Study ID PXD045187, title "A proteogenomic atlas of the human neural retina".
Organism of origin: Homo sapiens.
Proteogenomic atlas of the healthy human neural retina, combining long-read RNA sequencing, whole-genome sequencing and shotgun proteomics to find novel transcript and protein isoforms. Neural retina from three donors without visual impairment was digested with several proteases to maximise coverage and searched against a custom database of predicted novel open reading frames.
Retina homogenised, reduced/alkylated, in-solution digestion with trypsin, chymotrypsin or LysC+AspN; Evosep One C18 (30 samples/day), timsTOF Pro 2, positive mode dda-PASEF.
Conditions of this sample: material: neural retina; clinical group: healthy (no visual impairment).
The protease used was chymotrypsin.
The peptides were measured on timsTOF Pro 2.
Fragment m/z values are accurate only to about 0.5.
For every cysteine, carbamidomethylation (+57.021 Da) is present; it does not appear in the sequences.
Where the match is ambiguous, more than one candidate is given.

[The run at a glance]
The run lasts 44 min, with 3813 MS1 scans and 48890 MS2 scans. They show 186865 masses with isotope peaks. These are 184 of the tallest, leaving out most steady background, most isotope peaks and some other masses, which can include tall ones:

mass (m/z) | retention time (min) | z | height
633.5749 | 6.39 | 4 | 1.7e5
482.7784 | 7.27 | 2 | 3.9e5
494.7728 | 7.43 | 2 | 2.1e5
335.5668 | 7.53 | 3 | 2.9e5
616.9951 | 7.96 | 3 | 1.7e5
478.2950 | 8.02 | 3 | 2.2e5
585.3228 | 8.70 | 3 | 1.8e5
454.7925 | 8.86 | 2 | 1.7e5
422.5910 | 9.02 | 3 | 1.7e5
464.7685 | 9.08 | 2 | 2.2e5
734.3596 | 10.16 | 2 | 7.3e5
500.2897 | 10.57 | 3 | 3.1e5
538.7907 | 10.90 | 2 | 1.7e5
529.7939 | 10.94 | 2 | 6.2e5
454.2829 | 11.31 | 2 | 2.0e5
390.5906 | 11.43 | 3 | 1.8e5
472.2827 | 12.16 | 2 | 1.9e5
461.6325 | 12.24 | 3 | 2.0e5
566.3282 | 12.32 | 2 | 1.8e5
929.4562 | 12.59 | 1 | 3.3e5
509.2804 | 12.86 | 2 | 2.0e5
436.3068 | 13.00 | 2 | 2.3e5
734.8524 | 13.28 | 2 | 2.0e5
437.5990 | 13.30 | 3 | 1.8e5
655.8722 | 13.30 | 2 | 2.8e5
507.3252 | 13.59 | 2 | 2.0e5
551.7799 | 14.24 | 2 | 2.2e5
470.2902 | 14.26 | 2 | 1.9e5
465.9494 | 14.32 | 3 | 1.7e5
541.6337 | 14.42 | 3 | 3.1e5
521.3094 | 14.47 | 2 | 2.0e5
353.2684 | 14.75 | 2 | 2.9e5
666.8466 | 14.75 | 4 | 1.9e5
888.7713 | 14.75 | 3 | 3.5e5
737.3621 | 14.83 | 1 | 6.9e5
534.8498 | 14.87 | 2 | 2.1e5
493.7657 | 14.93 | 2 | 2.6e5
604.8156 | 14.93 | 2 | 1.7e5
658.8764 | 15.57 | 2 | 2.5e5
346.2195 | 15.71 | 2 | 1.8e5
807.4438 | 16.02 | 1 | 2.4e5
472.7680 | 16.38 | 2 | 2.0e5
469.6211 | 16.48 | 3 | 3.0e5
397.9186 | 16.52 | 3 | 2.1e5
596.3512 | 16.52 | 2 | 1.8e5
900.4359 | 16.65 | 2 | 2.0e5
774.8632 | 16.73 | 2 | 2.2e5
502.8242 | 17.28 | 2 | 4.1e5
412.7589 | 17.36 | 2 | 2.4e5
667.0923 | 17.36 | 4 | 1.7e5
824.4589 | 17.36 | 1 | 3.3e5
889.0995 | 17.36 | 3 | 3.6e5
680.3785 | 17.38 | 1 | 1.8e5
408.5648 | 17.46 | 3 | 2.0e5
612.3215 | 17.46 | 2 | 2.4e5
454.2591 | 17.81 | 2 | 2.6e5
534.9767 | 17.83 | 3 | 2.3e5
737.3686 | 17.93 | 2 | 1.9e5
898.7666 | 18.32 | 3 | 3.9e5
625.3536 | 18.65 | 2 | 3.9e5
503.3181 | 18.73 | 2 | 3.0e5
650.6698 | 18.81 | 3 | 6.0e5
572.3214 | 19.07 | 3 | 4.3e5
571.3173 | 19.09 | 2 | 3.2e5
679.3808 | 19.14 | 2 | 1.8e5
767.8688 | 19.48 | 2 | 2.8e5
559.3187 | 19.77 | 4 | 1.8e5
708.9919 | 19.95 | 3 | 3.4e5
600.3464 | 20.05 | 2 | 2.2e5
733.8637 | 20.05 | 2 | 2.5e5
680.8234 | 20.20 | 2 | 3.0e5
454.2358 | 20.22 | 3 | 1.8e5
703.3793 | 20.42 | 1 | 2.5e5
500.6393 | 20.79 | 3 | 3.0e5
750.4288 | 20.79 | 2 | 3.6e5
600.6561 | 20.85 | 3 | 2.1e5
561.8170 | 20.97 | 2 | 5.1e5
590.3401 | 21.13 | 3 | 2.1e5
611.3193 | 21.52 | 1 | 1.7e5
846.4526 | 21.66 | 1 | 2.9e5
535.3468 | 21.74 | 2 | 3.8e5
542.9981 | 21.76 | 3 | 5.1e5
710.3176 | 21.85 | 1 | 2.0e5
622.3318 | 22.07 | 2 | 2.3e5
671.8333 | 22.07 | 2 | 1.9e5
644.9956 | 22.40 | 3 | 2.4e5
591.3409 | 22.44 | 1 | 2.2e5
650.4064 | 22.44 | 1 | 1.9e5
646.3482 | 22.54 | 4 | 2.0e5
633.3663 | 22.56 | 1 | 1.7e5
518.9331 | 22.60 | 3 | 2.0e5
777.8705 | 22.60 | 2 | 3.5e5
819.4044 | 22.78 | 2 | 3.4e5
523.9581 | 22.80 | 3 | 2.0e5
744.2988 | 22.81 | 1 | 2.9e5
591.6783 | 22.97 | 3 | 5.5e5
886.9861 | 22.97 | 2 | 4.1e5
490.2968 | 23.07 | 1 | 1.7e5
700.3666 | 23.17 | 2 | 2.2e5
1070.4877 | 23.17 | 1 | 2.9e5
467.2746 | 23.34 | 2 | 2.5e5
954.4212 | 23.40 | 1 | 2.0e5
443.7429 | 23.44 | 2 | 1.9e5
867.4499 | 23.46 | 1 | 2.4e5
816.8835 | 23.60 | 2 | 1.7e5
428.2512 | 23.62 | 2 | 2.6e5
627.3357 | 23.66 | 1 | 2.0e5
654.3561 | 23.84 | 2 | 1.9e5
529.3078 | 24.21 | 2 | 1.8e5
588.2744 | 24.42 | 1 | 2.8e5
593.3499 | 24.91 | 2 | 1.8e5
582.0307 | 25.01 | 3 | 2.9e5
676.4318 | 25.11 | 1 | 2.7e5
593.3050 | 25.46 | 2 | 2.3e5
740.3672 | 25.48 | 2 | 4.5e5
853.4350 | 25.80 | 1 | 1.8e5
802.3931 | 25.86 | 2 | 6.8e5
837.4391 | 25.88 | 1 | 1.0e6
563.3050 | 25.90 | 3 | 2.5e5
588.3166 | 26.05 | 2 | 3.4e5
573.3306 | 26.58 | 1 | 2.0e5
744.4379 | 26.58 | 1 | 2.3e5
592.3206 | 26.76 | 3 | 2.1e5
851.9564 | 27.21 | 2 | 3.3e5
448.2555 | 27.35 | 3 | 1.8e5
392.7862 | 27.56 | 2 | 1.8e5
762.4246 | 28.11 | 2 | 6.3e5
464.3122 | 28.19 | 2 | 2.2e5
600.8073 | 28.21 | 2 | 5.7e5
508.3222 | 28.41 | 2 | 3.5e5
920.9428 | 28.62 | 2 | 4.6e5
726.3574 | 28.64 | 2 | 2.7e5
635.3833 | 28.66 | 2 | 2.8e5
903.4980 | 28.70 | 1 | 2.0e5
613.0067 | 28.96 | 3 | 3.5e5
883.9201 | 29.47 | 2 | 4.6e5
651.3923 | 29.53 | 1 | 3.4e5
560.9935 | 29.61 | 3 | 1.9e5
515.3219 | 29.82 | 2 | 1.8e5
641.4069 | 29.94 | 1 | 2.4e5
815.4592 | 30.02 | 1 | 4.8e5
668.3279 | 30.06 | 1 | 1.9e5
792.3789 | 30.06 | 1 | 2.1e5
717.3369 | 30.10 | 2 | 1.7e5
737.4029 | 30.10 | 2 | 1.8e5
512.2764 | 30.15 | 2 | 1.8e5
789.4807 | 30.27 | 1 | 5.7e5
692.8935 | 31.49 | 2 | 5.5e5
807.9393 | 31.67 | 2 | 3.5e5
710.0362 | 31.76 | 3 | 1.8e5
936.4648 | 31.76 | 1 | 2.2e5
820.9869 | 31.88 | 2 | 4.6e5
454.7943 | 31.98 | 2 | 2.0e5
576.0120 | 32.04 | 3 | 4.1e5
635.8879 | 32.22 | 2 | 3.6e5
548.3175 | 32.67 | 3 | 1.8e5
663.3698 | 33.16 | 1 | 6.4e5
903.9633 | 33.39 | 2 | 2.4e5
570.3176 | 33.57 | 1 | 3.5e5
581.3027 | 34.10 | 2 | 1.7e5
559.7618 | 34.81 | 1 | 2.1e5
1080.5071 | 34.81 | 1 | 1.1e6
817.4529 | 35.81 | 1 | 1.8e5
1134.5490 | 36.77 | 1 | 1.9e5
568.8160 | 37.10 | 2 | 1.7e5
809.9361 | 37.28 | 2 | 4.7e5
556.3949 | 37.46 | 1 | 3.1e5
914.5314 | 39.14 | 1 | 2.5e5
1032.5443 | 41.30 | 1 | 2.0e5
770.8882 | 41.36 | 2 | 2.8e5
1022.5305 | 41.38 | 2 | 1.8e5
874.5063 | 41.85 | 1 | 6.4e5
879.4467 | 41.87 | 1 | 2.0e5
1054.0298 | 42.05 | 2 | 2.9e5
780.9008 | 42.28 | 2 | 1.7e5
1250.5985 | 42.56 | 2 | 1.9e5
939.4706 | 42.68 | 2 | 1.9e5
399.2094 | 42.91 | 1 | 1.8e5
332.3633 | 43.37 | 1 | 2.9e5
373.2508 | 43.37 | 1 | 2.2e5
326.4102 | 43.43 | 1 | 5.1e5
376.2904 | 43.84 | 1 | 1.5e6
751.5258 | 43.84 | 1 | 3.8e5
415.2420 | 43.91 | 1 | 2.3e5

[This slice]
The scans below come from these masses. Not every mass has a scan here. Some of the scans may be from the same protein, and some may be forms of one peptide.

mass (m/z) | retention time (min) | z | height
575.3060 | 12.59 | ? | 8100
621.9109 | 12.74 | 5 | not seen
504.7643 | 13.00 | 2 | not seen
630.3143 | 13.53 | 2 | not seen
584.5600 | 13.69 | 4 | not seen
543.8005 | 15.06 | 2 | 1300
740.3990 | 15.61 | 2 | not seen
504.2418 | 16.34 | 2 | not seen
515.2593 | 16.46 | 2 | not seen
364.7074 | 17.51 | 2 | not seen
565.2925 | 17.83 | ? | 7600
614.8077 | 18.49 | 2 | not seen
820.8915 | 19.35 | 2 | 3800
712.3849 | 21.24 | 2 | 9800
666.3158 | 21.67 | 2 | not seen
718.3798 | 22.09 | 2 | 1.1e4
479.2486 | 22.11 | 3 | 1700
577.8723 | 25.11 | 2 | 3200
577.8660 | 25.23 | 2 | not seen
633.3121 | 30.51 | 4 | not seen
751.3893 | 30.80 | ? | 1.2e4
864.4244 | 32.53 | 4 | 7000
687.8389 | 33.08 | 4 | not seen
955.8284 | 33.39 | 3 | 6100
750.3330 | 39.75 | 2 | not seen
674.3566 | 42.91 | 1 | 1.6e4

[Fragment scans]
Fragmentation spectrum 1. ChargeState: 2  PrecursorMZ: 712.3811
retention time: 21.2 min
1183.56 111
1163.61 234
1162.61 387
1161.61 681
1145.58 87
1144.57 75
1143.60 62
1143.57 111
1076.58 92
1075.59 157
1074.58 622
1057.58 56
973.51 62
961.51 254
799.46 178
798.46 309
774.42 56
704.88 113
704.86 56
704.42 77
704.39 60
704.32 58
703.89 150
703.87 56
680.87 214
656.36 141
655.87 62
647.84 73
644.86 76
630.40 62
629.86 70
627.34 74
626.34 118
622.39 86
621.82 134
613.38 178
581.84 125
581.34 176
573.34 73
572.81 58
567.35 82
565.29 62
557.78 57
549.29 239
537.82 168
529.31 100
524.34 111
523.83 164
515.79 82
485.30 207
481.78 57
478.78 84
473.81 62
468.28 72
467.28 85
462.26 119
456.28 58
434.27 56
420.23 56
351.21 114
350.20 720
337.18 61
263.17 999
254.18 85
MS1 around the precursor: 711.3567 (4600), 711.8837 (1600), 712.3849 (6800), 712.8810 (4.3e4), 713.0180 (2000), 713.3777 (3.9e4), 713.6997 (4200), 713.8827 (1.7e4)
Likeliest peptide: LKNEKGQYISPF
Est. probability: 99%
Close rivals: none in contention
Protein: Inorganic pyrophosphatase (PPA1, Q15181)
Peak labels: {"y2+": 263.17, "y3+": 350.20, "y5+": 626.34, "y11++": 655.87, "b4+": 485.30, "b5+": 613.38, "b7+": 798.46, "b8+": 961.51, "b9+": 1074.58, "b9++": 537.82, "b10+": 1161.61, "b10++": 581.34, "b11++": 629.86, "b4-H2O+": 467.28, "b9-NH3+": 1057.58, "b10-H2O+": 1143.57, "y3+ isotope": 351.21, "b7+ isotope": 799.46, "b9+ isotope": 1075.59, "b10+ isotope": 1162.61}

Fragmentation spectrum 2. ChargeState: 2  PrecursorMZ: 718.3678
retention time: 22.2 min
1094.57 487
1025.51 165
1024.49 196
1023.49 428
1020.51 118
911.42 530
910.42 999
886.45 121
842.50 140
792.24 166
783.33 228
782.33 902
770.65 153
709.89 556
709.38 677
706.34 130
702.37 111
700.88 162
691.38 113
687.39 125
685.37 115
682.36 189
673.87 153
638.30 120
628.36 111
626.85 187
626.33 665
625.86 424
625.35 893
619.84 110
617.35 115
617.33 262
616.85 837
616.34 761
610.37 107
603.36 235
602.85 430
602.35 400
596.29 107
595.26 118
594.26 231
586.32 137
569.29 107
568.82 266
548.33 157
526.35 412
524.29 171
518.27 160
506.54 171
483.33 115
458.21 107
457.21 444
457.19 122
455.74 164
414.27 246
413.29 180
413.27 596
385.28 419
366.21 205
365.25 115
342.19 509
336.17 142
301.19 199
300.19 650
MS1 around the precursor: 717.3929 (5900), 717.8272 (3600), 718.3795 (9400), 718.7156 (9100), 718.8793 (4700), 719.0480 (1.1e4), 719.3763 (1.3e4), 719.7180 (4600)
Likeliest peptide: AIDIIKSTHDHW
Est. probability: 99%
Close rivals: none in contention
Protein: Inorganic pyrophosphatase (PPA1, Q15181)
Peak labels: {"y2+": 342.19, "y3+": 457.21, "y4+": 594.26, "y6+": 782.33, "y7+": 910.42, "y7++": 455.74, "y8+": 1023.49, "y9++": 568.82, "b3+": 300.19, "b4+": 413.27, "b5+": 526.35, "b8+": 842.50, "b10+": 1094.57, "b11++": 616.34, "a4+": 385.28, "precursor-H2O++": 709.38, "y3+ isotope": 458.21, "y4+ isotope": 595.26, "y6+ isotope": 783.33, "y7+ isotope": 911.42, "y8+ isotope": 1024.49}

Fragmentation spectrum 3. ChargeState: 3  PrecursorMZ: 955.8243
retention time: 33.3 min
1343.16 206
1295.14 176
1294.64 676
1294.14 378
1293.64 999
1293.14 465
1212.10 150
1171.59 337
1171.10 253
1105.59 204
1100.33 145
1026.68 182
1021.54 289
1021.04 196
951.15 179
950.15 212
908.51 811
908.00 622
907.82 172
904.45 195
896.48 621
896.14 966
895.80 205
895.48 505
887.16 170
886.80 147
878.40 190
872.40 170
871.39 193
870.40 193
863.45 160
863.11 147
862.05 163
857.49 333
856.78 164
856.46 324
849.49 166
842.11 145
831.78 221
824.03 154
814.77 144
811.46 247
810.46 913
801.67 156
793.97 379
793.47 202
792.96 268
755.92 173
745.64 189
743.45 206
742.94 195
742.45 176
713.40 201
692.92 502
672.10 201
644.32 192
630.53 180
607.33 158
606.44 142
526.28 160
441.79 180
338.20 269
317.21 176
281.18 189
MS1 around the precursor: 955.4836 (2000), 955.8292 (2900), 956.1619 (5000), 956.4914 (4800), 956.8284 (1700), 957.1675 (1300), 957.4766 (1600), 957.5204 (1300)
Likeliest peptide: NKTAPVQAPPAPVIVTETPEPAMTSGVY
Est. probability: 90%
Close rivals: none in contention
Protein: Protein CDV3 homolog (CDV3, Q9UKY7)
Peak labels: {"y2+": 281.18, "y3+": 338.20, "y5+": 526.28, "b8+": 810.46, "b14++": 692.92, "b15++": 742.45, "b16++": 792.96, "b17++": 857.49, "b18++": 908.00, "b20++": 1021.54, "b22++": 1105.59, "b23++": 1171.10, "b26++": 1293.64, "b27++": 1343.16, "b24-H2O++": 1212.10, "precursor-H2O+++": 950.15, "b8+ isotope": 811.46}

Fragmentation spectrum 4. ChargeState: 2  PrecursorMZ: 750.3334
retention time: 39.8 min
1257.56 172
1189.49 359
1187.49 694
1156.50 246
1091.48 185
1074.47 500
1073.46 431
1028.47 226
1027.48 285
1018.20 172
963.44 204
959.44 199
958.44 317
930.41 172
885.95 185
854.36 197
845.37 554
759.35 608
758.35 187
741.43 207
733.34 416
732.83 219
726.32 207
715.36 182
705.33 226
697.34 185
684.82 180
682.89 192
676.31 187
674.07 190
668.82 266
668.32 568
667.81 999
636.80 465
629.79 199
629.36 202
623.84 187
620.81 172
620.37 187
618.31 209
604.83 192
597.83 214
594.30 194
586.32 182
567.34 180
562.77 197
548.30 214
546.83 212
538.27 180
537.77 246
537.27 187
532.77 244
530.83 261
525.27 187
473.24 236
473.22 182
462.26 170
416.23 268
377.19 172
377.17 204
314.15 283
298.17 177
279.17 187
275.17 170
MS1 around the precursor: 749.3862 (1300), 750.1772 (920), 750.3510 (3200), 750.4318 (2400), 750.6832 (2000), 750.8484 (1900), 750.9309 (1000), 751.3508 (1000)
Likeliest peptide: [Acetyl]-AETEERSLDNFF
Est. probability: 99%
Close rivals: none in contention
Protein: Protein CDV3 homolog (CDV3, Q9UKY7)
Peak labels: {"y8+": 1027.48, "y9+": 1156.50, "y10+": 1257.56, "y10++": 629.36, "b4+": 473.24, "b6+": 758.35, "b7+": 845.37, "b8+": 958.44, "b9+": 1073.46, "b10+": 1187.49, "b11++": 667.81, "a8+": 930.41, "precursor-H2O++": 741.43, "b8+ isotope": 959.44, "y8+ isotope": 1028.47}

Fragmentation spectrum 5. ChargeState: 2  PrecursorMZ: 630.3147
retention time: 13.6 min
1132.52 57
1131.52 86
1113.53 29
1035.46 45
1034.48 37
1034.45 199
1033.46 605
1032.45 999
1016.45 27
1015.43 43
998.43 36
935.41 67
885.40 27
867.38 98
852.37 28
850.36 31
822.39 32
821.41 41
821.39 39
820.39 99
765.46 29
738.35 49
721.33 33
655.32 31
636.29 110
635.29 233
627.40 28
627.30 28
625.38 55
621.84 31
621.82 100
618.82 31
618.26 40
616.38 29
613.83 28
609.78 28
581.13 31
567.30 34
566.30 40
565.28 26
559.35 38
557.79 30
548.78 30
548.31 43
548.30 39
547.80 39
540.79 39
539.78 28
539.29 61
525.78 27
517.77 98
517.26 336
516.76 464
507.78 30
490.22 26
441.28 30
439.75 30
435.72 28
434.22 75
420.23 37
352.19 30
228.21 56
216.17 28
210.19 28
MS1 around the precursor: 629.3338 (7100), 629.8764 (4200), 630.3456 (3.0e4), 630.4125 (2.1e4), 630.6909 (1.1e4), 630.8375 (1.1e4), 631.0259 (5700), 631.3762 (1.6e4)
Likeliest peptide: KVPDGKPENEF
Est. probability: 95%
Close rivals: none in contention
Protein: Inorganic pyrophosphatase (PPA1, Q15181)
Peak labels: {"y5+": 635.29, "y7+": 820.39, "y8+": 935.41, "y9+": 1032.45, "y9++": 516.76, "y10+": 1131.52, "y10++": 566.30, "b2+": 228.21, "b6+": 625.38, "y5-NH3+": 618.26, "y9-NH3+": 1015.43, "y10-H2O+": 1113.53, "b2-H2O+": 210.19, "y5+ isotope": 636.29, "y7+ isotope": 821.39, "y9-NH3+ isotope": 1016.45, "y9+ isotope": 1033.46, "y10+ isotope": 1132.52}

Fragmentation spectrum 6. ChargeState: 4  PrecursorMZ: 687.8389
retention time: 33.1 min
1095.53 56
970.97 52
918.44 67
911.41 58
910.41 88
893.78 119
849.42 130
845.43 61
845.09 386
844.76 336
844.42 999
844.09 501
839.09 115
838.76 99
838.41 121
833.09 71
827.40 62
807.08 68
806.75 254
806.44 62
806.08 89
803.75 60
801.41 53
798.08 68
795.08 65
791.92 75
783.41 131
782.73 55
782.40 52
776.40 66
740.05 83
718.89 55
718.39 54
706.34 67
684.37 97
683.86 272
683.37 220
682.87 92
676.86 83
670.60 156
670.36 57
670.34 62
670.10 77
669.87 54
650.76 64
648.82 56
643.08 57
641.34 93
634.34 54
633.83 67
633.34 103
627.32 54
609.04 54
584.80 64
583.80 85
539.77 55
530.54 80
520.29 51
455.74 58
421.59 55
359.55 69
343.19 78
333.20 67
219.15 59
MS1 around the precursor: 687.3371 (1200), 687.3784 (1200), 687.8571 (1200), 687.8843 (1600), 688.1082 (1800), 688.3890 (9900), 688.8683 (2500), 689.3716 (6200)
Likeliest peptide: AFNAEFKDKDFAIDIIKSTHDHW
Est. probability: 99%
Close rivals: none in contention
Protein: Inorganic pyrophosphatase (PPA1, Q15181)
Peak labels: {"y6+": 782.40, "y7+": 910.41, "y11++": 682.87, "y12++": 718.39, "y13++": 791.92, "y14++": 849.42, "y16++": 970.97, "y20+++": 806.08, "y21+++": 844.42, "b2+": 219.15, "b3+": 333.20, "b10++": 583.80, "b14++": 806.75, "y7+ isotope": 911.41}

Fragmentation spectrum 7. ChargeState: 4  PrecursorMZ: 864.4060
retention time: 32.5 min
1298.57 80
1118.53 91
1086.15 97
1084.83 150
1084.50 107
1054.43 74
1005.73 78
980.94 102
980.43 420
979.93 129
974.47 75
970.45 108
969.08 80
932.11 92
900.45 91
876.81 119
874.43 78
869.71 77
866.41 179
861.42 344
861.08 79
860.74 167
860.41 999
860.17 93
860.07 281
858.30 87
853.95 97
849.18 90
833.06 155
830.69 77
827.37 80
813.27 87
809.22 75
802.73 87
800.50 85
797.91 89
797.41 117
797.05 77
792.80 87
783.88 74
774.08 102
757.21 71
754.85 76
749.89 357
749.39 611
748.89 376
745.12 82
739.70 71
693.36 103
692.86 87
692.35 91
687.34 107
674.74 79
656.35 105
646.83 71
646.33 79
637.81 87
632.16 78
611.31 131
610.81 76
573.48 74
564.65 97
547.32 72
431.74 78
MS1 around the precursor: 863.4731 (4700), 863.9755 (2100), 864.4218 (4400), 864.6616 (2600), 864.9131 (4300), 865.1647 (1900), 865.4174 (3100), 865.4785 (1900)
Likeliest peptide: KCDPDAARAIVDALPPPCESACTVPTDVDKW
Est. probability: 99%
Close rivals: none in contention
Protein: Inorganic pyrophosphatase (PPA1, Q15181)
Peak labels: {"y4+": 547.32, "y7+": 860.41, "y10++": 610.81, "y11++": 646.33, "y17++": 980.43, "b6+": 687.34, "b13++": 692.35, "b14++": 748.89, "b15++": 797.41, "b16+++": 564.65, "b18++": 974.47, "b19+++": 693.36, "b21++": 1118.53, "b23+++": 833.06, "b27+++": 970.45, "b30+++": 1084.50}

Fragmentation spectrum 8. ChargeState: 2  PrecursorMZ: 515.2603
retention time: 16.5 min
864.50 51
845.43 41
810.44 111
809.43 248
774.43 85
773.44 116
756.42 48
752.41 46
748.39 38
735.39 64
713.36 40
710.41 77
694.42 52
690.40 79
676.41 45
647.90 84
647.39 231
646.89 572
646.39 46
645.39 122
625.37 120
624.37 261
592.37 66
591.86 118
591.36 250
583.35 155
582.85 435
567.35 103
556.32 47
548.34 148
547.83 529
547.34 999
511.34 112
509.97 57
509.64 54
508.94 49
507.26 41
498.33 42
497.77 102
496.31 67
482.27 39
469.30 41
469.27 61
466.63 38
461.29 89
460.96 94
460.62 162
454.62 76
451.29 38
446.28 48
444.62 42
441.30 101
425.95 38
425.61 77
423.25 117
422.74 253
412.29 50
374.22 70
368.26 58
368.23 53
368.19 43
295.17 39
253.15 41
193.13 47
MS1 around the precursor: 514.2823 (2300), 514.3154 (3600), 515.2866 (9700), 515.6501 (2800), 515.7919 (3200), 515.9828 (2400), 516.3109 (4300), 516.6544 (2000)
Likeliest peptide: GYGQGAGALVH
Est. probability: 90%
Close rivals: none in contention
Protein: Cysteine and glycine-rich protein 2 (CSRP2, Q16527)
Peak labels: {"y3+": 368.26, "y5+": 496.31, "y6+": 567.35, "y7+": 624.37, "y8+": 752.41, "y9+": 809.43, "b7+": 591.36, "y8-NH3+": 735.39, "b5-NH3+": 446.28, "b8-NH3+": 645.39, "a2+": 193.13, "y7+ isotope": 625.37, "b8-NH3+ isotope": 646.39, "y9+ isotope": 810.44}

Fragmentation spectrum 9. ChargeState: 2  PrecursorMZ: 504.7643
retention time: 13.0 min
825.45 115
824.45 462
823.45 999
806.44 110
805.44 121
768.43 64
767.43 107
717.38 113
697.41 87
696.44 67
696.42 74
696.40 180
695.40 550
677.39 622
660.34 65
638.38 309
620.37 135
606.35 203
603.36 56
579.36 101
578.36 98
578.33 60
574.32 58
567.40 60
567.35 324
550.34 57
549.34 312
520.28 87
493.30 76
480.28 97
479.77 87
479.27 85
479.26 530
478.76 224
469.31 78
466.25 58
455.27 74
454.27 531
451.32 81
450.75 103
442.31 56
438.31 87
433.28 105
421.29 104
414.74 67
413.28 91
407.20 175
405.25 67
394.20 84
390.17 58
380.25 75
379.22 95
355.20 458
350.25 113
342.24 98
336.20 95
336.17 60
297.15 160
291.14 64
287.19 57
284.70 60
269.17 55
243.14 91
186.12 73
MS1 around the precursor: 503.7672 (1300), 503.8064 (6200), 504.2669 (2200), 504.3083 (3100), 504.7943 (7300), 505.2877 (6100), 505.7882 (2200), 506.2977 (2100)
Likeliest peptide: GQGAGALVHAQ
Est. probability: 99%
Close rivals: none in contention
Protein: Cysteine and glycine-rich protein 2 (CSRP2, Q16527)
Peak labels: {"y3+": 355.20, "y4+": 454.27, "y5+": 567.35, "y6+": 638.38, "y7+": 695.40, "y9+": 823.45, "b2+": 186.12, "b3+": 243.14, "b6+": 442.31, "b4-NH3+": 297.15, "y4+ isotope": 455.27, "y7+ isotope": 696.40, "y9+ isotope": 824.45}

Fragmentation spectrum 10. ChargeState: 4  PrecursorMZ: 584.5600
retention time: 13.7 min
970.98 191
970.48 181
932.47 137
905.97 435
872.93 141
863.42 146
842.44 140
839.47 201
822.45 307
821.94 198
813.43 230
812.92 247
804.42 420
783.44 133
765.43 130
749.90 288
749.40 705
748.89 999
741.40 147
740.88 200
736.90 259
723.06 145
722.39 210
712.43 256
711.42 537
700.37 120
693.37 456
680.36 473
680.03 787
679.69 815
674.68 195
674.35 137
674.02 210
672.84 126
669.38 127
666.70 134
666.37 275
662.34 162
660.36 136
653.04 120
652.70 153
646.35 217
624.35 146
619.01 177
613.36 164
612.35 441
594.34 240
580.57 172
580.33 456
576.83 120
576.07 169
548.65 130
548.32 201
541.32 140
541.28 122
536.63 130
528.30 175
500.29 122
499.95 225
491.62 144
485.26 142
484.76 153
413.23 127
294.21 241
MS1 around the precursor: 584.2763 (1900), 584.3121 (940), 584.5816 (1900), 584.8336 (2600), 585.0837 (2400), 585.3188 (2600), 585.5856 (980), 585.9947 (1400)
Likeliest peptide: GIKPESVQPHRPTTNPNTSKF
Est. probability: 99%
Close rivals: none in contention
Protein: Cysteine and glycine-rich protein 2 (CSRP2, Q16527)
Peak labels: {"y2+": 294.21, "y6+": 693.37, "y12++": 700.37, "y13++": 748.89, "y16++": 905.97, "y17++": 970.98, "y18+++": 679.69, "b6+": 612.35, "b7+": 711.42, "b8+": 839.47, "b15++": 821.94, "b6-H2O+": 594.34, "y14++ or b15-H2O++": 812.92, "precursor-H2O++++": 580.33, "b6+ isotope": 613.36, "b7+ isotope": 712.43}

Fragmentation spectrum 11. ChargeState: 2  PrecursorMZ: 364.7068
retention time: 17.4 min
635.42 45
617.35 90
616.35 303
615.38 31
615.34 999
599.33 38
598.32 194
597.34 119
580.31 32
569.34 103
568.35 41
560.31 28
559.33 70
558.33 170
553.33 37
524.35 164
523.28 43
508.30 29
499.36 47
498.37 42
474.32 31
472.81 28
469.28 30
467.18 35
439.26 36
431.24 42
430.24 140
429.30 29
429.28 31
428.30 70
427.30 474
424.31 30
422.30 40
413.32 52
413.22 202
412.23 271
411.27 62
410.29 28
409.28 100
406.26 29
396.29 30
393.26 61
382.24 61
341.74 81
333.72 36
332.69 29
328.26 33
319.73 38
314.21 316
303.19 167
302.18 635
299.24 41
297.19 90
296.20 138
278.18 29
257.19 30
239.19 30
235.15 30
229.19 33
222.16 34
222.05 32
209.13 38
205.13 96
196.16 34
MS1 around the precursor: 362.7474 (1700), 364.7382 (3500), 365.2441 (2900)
Likeliest peptide: IGAGKPW
Est. probability: 99%
Close rivals: none in contention
Protein: Cysteine and glycine-rich protein 2 (CSRP2, Q16527)
Peak labels: {"y1+": 205.13, "y2+": 302.18, "y3+": 430.24, "y5+": 558.33, "y6+": 615.34, "b4+": 299.24, "b5+": 427.30, "b6+": 524.35, "y3-H2O+": 412.23, "y6-H2O+": 597.34, "y6-NH3+": 598.32, "b5-H2O+": 409.28, "b5+ isotope": 428.30, "y3+ isotope": 431.24, "y5+ isotope": 559.33, "y6-NH3+ isotope": 599.33}

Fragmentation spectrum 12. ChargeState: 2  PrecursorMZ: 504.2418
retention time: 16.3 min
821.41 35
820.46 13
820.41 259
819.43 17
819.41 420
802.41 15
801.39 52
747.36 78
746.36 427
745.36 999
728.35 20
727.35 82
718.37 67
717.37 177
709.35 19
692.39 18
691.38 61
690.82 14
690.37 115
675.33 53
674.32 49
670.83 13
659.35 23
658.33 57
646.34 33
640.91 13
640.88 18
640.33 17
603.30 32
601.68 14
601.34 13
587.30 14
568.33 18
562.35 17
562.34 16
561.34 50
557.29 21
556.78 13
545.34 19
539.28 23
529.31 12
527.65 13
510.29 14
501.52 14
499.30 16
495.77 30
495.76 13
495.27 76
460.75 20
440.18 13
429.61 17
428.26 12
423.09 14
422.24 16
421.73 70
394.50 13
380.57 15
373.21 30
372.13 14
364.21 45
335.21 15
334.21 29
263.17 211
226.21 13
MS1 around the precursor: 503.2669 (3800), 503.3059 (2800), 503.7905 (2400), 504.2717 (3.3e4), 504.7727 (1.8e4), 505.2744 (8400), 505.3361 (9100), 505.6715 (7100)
Likeliest peptide: STEERAAPF
Est. probability: 99%
Close rivals: none in contention
Protein: Inorganic pyrophosphatase (PPA1, Q15181)
Peak labels: {"y2+": 263.17, "y3+": 334.21, "y5+": 561.34, "y6+": 690.37, "y7+": 819.41, "b5+": 603.30, "b6+": 674.32, "b7+": 745.36, "y7-H2O+": 801.39, "b7-H2O+": 727.35, "a6+": 646.34, "a7+": 717.37, "precursor-H2O++": 495.27, "y5+ isotope": 562.34, "b7+ isotope": 746.36}

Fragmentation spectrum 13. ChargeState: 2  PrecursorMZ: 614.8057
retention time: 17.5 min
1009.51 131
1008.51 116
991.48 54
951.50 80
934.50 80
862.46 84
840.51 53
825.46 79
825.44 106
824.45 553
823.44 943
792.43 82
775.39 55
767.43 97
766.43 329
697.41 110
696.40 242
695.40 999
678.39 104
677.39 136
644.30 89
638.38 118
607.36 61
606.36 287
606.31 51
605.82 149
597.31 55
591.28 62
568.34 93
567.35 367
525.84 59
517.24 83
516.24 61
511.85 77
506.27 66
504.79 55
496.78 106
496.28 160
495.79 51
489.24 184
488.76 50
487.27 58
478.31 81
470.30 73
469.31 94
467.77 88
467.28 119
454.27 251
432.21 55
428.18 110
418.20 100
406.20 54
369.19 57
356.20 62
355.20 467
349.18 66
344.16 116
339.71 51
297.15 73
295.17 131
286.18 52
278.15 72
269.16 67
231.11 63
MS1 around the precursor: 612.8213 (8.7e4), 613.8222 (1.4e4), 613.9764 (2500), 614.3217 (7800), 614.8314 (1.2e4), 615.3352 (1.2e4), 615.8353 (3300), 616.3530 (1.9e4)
Against scan 8, the neutral mass is about 199.09 Da heavier. The peaks in common include that scan's b7+. Shifted by that mass: that scan's y3+ to 567.35 (y5+ here), y5+ to 695.40 (y7+ here), y6+ to 766.43 (y8+ here), y7+ to 823.44 (y9+ here), y8+ to 951.50 (y10+ here).
Likeliest peptide: GYGQGAGALVHAQ
Est. probability: 99%
Close rivals: none in contention
Protein: Cysteine and glycine-rich protein 2 (CSRP2, Q16527)
Peak labels: {"y3+": 355.20, "y4+": 454.27, "y5+": 567.35, "y6+": 638.38, "y7+": 695.40, "y8+": 766.43, "y9+": 823.44, "y10+": 951.50, "y11+": 1008.51, "y11++": 504.79, "b3+": 278.15, "b4+": 406.20, "b7+": 591.28, "b9+": 775.39, "y7-H2O+": 677.39, "y10-NH3+": 934.50, "y11-NH3+": 991.48, "b6-H2O+": 516.24, "b6-NH3+": 517.24, "b8-H2O+": 644.30, "precursor-H2O++": 605.82, "y3+ isotope": 356.20, "y5+ isotope": 568.34, "y7+ isotope": 696.40, "y8+ isotope": 767.43, "y9+ isotope": 824.45}

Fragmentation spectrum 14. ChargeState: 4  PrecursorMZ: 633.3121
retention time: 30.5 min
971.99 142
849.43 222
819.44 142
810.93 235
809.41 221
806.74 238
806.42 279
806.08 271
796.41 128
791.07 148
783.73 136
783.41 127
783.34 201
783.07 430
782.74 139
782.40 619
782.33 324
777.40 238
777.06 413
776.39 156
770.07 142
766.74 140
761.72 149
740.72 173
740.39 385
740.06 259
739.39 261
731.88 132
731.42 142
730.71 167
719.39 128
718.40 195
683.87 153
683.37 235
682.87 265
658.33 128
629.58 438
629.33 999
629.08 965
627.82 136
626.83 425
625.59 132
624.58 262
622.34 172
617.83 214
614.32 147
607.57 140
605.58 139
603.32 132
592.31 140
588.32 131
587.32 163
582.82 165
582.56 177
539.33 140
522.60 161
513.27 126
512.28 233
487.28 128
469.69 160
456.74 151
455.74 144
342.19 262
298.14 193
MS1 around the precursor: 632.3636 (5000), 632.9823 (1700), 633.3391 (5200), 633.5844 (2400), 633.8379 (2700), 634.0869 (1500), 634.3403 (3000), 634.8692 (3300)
Compared with scan 6, this peptide measures about 218.11 Da lighter. Shared peaks include that scan's y6+, y11++, y12++ and y14++.
Likeliest peptide: NAEFKDKDFAIDIIKSTHDHW
Est. probability: 99%
Close rivals: none in contention
Protein: Inorganic pyrophosphatase (PPA1, Q15181)
Peak labels: {"y2+": 342.19, "y6+": 782.40, "y11++": 682.87, "y12++": 718.40, "y14++": 849.43, "b14++": 810.93, "precursor-H2O++++": 629.08}

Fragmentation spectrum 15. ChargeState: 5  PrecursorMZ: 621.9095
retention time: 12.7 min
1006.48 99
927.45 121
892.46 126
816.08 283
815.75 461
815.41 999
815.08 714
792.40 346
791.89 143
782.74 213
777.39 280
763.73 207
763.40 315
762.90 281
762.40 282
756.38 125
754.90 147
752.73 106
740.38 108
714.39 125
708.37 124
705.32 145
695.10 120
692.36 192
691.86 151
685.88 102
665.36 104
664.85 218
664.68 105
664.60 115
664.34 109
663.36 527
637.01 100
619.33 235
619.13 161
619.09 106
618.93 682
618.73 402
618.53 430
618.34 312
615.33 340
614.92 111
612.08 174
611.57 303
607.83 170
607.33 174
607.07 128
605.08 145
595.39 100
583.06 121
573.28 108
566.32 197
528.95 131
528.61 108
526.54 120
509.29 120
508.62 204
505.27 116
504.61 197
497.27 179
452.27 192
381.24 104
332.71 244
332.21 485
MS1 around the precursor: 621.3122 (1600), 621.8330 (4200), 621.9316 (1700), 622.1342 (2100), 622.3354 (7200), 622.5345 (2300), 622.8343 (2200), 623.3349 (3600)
Likeliest peptide: STDKGESLGIKHEEAPGHRPTTNPNASKF
Est. probability: 99%
Close rivals: none in contention
Protein: Cysteine and glycine-rich protein 1 (CSRP1, P21291)
Peak labels: {"y3+": 381.24, "y4+": 452.27, "y5+": 566.32, "y6+": 663.36, "y6++": 332.21, "y7+": 777.39, "y14++": 762.40, "y21+++": 763.40, "b6+": 618.34, "b7+": 705.32, "b13++": 691.86, "b14++": 756.38, "b15++": 791.89, "b23+++": 815.41, "y6+ isotope": 664.34}

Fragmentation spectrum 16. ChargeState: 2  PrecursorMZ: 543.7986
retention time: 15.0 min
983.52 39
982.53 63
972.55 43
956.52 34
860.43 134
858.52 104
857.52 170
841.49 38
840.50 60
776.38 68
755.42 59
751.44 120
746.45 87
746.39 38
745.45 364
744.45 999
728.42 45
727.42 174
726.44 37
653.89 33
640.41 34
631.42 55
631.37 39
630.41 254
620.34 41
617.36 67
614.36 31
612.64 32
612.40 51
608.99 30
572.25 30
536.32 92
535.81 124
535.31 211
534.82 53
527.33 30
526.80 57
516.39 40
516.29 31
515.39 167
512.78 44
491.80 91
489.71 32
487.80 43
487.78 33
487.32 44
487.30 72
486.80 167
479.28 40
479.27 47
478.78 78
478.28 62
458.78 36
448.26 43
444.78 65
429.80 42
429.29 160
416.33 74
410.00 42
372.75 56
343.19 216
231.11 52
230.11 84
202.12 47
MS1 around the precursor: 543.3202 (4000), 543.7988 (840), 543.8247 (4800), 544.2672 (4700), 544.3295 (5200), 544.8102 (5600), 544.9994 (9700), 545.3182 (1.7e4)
Likeliest peptide: NDINDVKRL
Est. probability: 99%
Close rivals: none in contention
Protein: Inorganic pyrophosphatase (PPA1, Q15181)
Peak labels: {"y3+": 416.33, "y4+": 515.39, "y5+": 630.41, "y6+": 744.45, "y6++": 372.75, "y7+": 857.52, "y7++": 429.29, "y8+": 972.55, "y8++": 486.80, "b2+": 230.11, "b3+": 343.19, "b5+": 572.25, "y5-H2O+": 612.40, "y6-H2O+": 726.44, "y6-NH3+": 727.42, "y7-NH3+": 840.50, "a2+": 202.12, "y4+ isotope": 516.29, "y5+ isotope": 631.37, "y6-NH3+ isotope": 728.42, "y6+ isotope": 745.45, "y7-NH3+ isotope": 841.49, "y7+ isotope": 858.52}

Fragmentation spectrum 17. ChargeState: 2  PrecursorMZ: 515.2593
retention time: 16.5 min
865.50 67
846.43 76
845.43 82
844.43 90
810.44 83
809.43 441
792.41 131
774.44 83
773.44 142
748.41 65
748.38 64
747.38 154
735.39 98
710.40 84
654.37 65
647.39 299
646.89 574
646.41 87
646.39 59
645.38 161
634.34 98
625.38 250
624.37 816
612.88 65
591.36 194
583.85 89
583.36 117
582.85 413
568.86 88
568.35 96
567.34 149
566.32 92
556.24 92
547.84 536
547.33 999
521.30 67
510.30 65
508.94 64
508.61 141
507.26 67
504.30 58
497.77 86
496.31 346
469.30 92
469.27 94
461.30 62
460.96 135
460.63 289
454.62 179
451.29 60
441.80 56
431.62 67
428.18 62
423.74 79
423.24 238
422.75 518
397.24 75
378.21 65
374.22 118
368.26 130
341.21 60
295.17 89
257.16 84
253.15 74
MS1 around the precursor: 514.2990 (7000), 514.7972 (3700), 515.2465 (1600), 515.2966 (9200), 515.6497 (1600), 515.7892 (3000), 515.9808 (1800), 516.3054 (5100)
Same precursor as scan 8 and at about the same time. Shared peaks include scan 8's b7+, y3+, y5+, y6+, y7+ and y9+.
Likeliest peptide: GYGQGAGALVH
Est. probability: 95%
Close rivals: none in contention
Protein: Cysteine and glycine-rich protein 2 (CSRP2, Q16527)
Peak labels: {"y3+": 368.26, "y5+": 496.31, "y6+": 567.34, "y7+": 624.37, "y9+": 809.43, "b7+": 591.36, "y8-NH3+": 735.39, "y9-NH3+": 792.41, "a4+": 378.21, "a8+": 634.34, "a9+": 747.38, "y7+ isotope": 625.38, "y9+ isotope": 810.44}

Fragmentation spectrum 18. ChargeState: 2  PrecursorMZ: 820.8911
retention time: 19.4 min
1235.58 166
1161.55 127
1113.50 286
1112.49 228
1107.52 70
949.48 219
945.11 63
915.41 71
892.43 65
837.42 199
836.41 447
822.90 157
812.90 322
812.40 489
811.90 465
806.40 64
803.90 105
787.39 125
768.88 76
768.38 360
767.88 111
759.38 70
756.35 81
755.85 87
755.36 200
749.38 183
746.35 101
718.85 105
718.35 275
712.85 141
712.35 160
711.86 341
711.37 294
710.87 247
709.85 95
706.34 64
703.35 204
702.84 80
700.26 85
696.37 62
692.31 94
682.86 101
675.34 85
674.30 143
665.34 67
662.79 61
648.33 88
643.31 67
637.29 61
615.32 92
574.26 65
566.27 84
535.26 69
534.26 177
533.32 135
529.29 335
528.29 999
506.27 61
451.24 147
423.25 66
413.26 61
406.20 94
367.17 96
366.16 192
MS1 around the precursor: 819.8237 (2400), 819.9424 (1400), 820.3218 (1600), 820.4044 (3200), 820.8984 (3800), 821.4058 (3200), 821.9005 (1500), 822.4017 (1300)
Likeliest peptide: GYGQGAGTLSTDKGESL
Est. probability: 99%
Close rivals: none in contention
Protein: Cysteine and glycine-rich protein 1 (CSRP1, P21291)
Peak labels: {"y5+": 533.32, "y6+": 648.33, "y7+": 749.38, "y8+": 836.41, "y9+": 949.48, "y11+": 1107.52, "y13+": 1235.58, "y15++": 710.87, "b4+": 406.20, "b6+": 534.26, "b8+": 692.31, "b10+": 892.43, "b15++": 711.86, "b16++": 755.36, "y12-NH3+": 1161.55, "b7-NH3+": 574.26, "b8-H2O+": 674.30, "b9-H2O+": 787.39, "a6+": 506.27, "precursor-H2O++": 811.90, "b6+ isotope": 535.26, "y8+ isotope": 837.42}

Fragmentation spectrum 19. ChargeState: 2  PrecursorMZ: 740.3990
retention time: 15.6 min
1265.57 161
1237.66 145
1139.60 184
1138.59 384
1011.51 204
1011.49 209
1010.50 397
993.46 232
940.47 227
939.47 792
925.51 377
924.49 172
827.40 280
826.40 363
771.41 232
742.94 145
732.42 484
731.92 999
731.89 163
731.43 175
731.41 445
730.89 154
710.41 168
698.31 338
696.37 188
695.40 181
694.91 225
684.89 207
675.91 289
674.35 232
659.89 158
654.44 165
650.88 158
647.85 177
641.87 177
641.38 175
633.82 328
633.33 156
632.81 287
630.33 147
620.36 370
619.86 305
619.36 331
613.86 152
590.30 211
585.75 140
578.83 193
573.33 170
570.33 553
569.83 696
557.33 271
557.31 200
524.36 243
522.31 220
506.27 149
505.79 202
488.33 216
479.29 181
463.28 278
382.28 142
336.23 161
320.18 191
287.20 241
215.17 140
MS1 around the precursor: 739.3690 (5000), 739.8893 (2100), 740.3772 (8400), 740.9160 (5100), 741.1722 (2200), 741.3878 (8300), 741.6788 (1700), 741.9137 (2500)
Likeliest peptide: EIVKAIKERACY
Est. probability: 99%
Close rivals: none in contention
Protein: Alpha-centractin (ACTR1A, P61163)
Peak labels: {"y5+": 698.31, "y6+": 826.40, "y7+": 939.47, "y8+": 1010.50, "y8++": 505.79, "y9+": 1138.59, "y10+": 1237.66, "y10++": 619.36, "y11++": 675.91, "b6+": 654.44, "y8-NH3+": 993.46, "b5-NH3+": 524.36, "a2+": 215.17, "y9++ or b10++": 569.83, "precursor-H2O++": 731.41, "y7+ isotope": 940.47, "y8+ isotope": 1011.49, "y9+ isotope": 1139.60}

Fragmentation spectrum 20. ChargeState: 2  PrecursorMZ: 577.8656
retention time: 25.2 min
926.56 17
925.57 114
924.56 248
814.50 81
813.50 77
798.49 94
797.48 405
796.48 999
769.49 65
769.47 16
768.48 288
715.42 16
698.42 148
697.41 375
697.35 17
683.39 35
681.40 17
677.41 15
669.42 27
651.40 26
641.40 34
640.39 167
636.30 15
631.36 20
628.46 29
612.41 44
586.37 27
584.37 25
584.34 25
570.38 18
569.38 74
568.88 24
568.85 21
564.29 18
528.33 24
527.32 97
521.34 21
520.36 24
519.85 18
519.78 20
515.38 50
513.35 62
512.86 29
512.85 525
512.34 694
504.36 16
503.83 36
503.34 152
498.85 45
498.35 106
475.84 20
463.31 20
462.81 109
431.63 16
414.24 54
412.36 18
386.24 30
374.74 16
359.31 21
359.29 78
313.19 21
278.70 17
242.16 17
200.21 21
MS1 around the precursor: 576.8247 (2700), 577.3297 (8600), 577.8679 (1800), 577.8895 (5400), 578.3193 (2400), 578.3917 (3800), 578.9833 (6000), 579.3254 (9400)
Likeliest peptide: ARGEIIGVKVL
Est. probability: 99%
Close rivals: none in contention
Protein: Inorganic pyrophosphatase (PPA1, Q15181)
Peak labels: {"y3+": 359.29, "y5+": 515.38, "y6+": 628.46, "b4+": 414.24, "b5+": 527.32, "b6+": 640.39, "b7+": 697.41, "b8+": 796.48, "b9+": 924.56, "b9++": 462.81, "b10++": 512.34, "y5-NH3+": 498.35, "b10-H2O++": 503.34, "a2+": 200.21, "a4+": 386.24, "a6+": 612.41, "a7+": 669.42, "a8+": 768.48, "precursor-H2O++": 568.88, "b5+ isotope": 528.33, "b6+ isotope": 641.40, "b7+ isotope": 698.42, "b8+ isotope": 797.48, "b9+ isotope": 925.57}

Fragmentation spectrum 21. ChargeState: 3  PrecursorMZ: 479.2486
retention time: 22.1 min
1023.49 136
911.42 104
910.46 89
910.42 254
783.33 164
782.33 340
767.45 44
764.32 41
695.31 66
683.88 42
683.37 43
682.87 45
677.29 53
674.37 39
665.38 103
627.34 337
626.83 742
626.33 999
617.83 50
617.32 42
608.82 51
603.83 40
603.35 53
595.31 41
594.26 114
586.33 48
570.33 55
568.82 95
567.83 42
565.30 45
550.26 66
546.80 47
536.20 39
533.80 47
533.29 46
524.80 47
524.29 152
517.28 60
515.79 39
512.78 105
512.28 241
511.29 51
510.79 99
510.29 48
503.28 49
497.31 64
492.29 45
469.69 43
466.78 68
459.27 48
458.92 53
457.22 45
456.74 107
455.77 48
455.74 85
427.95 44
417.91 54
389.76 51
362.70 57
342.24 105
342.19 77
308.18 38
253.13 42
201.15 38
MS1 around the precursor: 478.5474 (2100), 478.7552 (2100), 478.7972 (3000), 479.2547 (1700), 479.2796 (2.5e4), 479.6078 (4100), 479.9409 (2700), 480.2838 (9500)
Same neutral mass as scan 2, at another charge and at about the same time. Shared peaks include scan 2's y2+, y3+, y4+, y6+, y7+, y7++, y8+ and y9++.
Likeliest peptide: AIDIIKSTHDHW
Est. probability: 99%
Close rivals: none in contention
Protein: Inorganic pyrophosphatase (PPA1, Q15181)
Peak labels: {"y2+": 342.24, "y3+": 457.22, "y4+": 594.26, "y5+": 695.31, "y6+": 782.33, "y7+": 910.42, "y7++": 455.74, "y8+": 1023.49, "y8++": 512.28, "y9++": 568.82, "y10++": 626.33, "y11++": 682.87, "y5-H2O+": 677.29, "y6-H2O+": 764.32, "y4+ isotope": 595.31, "y6+ isotope": 783.33}

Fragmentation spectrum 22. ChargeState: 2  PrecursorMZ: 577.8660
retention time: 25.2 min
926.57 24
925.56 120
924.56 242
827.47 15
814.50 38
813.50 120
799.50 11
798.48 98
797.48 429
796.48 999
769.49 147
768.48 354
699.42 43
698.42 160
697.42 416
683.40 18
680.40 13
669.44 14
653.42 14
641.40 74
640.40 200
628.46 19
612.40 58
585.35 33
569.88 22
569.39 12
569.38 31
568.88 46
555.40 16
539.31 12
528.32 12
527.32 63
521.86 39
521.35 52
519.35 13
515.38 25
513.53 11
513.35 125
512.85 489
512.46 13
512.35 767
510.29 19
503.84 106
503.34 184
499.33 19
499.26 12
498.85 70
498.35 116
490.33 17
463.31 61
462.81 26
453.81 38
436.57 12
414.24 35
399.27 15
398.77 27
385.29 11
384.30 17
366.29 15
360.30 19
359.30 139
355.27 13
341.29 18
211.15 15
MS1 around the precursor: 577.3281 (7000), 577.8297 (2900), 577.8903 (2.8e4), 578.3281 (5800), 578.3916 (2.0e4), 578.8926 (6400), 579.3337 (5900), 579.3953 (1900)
Same precursor as scan 20 and at about the same time. The peaks in common include that scan's b6+, b7+, b8+, b9+, b9++, b10++, y3+ and y5+.
Likeliest peptide: ARGEIIGVKVL
Est. probability: 99%
Close rivals: none in contention
Protein: Inorganic pyrophosphatase (PPA1, Q15181)
Peak labels: {"y3+": 359.30, "y5+": 515.38, "b4+": 414.24, "b5+": 527.32, "b6+": 640.40, "b7+": 697.42, "b8+": 796.48, "b8++": 398.77, "b9+": 924.56, "b9++": 462.81, "b10++": 512.35, "y5-NH3+": 498.35, "b10-H2O++": 503.34, "a6+": 612.40, "a8+": 768.48, "precursor-H2O++": 568.88, "y3+ isotope": 360.30, "b5+ isotope": 528.32, "b6+ isotope": 641.40, "b7+ isotope": 698.42, "b8+ isotope": 797.48, "b9+ isotope": 925.56}

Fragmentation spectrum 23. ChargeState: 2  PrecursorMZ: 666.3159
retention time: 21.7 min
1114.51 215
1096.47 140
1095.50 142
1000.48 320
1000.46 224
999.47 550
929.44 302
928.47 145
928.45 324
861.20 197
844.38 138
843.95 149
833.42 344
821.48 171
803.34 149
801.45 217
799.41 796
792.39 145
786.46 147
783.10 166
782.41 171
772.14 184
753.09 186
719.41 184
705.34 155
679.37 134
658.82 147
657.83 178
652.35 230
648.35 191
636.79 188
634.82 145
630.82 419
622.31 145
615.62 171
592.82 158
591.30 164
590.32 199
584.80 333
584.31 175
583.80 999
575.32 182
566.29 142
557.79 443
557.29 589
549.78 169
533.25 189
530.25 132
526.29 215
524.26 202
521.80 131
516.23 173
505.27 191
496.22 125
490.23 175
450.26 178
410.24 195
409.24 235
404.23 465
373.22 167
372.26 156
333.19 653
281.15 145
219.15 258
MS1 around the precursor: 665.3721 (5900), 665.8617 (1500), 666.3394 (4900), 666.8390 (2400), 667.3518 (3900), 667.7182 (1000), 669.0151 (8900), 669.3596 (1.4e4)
Compared with scan 6, this peptide measures about 1416.71 Da lighter. Shared peaks include that scan's b2+, b3+ and b10++.
Likeliest peptide: AFNAEFKDKDF
Est. probability: 99%
Close rivals: none in contention
Protein: Inorganic pyrophosphatase (PPA1, Q15181)
Peak labels: {"y2+": 281.15, "y3+": 409.24, "y4+": 524.26, "y5+": 652.35, "y6+": 799.41, "y7+": 928.45, "y8+": 999.47, "y9++": 557.29, "y10++": 630.82, "b2+": 219.15, "b3+": 333.19, "b4+": 404.23, "b5+": 533.25, "b10++": 583.80, "y6-NH3+": 782.41, "y9-H2O+": 1095.50, "b5-NH3+": 516.23, "a5+": 505.27, "y8+ isotope": 1000.46}

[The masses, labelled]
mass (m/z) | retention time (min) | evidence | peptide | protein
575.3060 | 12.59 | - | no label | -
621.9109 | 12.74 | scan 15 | STDKGESLGIKHEEAPGHRPTTNPNASKF | CSRP1
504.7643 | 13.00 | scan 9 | GQGAGALVHAQ | CSRP2
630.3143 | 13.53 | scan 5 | KVPDGKPENEF | PPA1
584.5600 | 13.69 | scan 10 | GIKPESVQPHRPTTNPNTSKF | CSRP2
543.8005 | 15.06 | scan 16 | NDINDVKRL | PPA1
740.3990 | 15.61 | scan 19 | EIVKAIKERACY | ACTR1A
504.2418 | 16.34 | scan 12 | STEERAAPF | PPA1
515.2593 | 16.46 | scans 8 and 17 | GYGQGAGALVH | CSRP2
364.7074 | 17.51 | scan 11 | IGAGKPW | CSRP2
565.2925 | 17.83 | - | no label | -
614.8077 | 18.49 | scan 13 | GYGQGAGALVHAQ | CSRP2
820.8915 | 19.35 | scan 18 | GYGQGAGTLSTDKGESL | CSRP1
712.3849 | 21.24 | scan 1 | LKNEKGQYISPF | PPA1
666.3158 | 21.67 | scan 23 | AFNAEFKDKDF | PPA1
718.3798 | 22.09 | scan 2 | AIDIIKSTHDHW | PPA1
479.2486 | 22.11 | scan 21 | AIDIIKSTHDHW | PPA1
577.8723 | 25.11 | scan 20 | ARGEIIGVKVL | PPA1
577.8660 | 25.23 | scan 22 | ARGEIIGVKVL | PPA1
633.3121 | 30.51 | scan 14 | NAEFKDKDFAIDIIKSTHDHW | PPA1
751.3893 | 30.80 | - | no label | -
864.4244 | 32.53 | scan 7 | KCDPDAARAIVDALPPPCESACTVPTDVDKW | PPA1
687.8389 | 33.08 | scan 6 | AFNAEFKDKDFAIDIIKSTHDHW | PPA1
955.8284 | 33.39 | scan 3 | NKTAPVQAPPAPVIVTETPEPAMTSGVY | CDV3
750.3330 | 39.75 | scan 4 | [Acetyl]-AETEERSLDNFF | CDV3
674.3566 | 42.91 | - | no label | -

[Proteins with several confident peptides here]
- Scans 1, 2, 5, 6, 7, 12, 14, 16, 20, 21, 22 and 23: 10 peptides of Inorganic pyrophosphatase (PPA1, Q15181). These scans cover residues 5-13, 21-32, 131-141, 170-178, 194-227 and 253-283 of its 289 residues.
- Scans 3 and 4: 2 peptides of Protein CDV3 homolog (CDV3, Q9UKY7). These scans cover residues 2-13 and 142-169 of its 258 residues.
- Scans 8, 9, 10, 11, 13 and 17: 5 peptides of Cysteine and glycine-rich protein 2 (CSRP2, Q16527). These scans cover residues 89-109, 133-139 and 181-193 of its 193 residues.
- Scans 15 and 18: 2 peptides of Cysteine and glycine-rich protein 1 (CSRP1, P21291). These scans cover residues 72-109 of its 193 residues.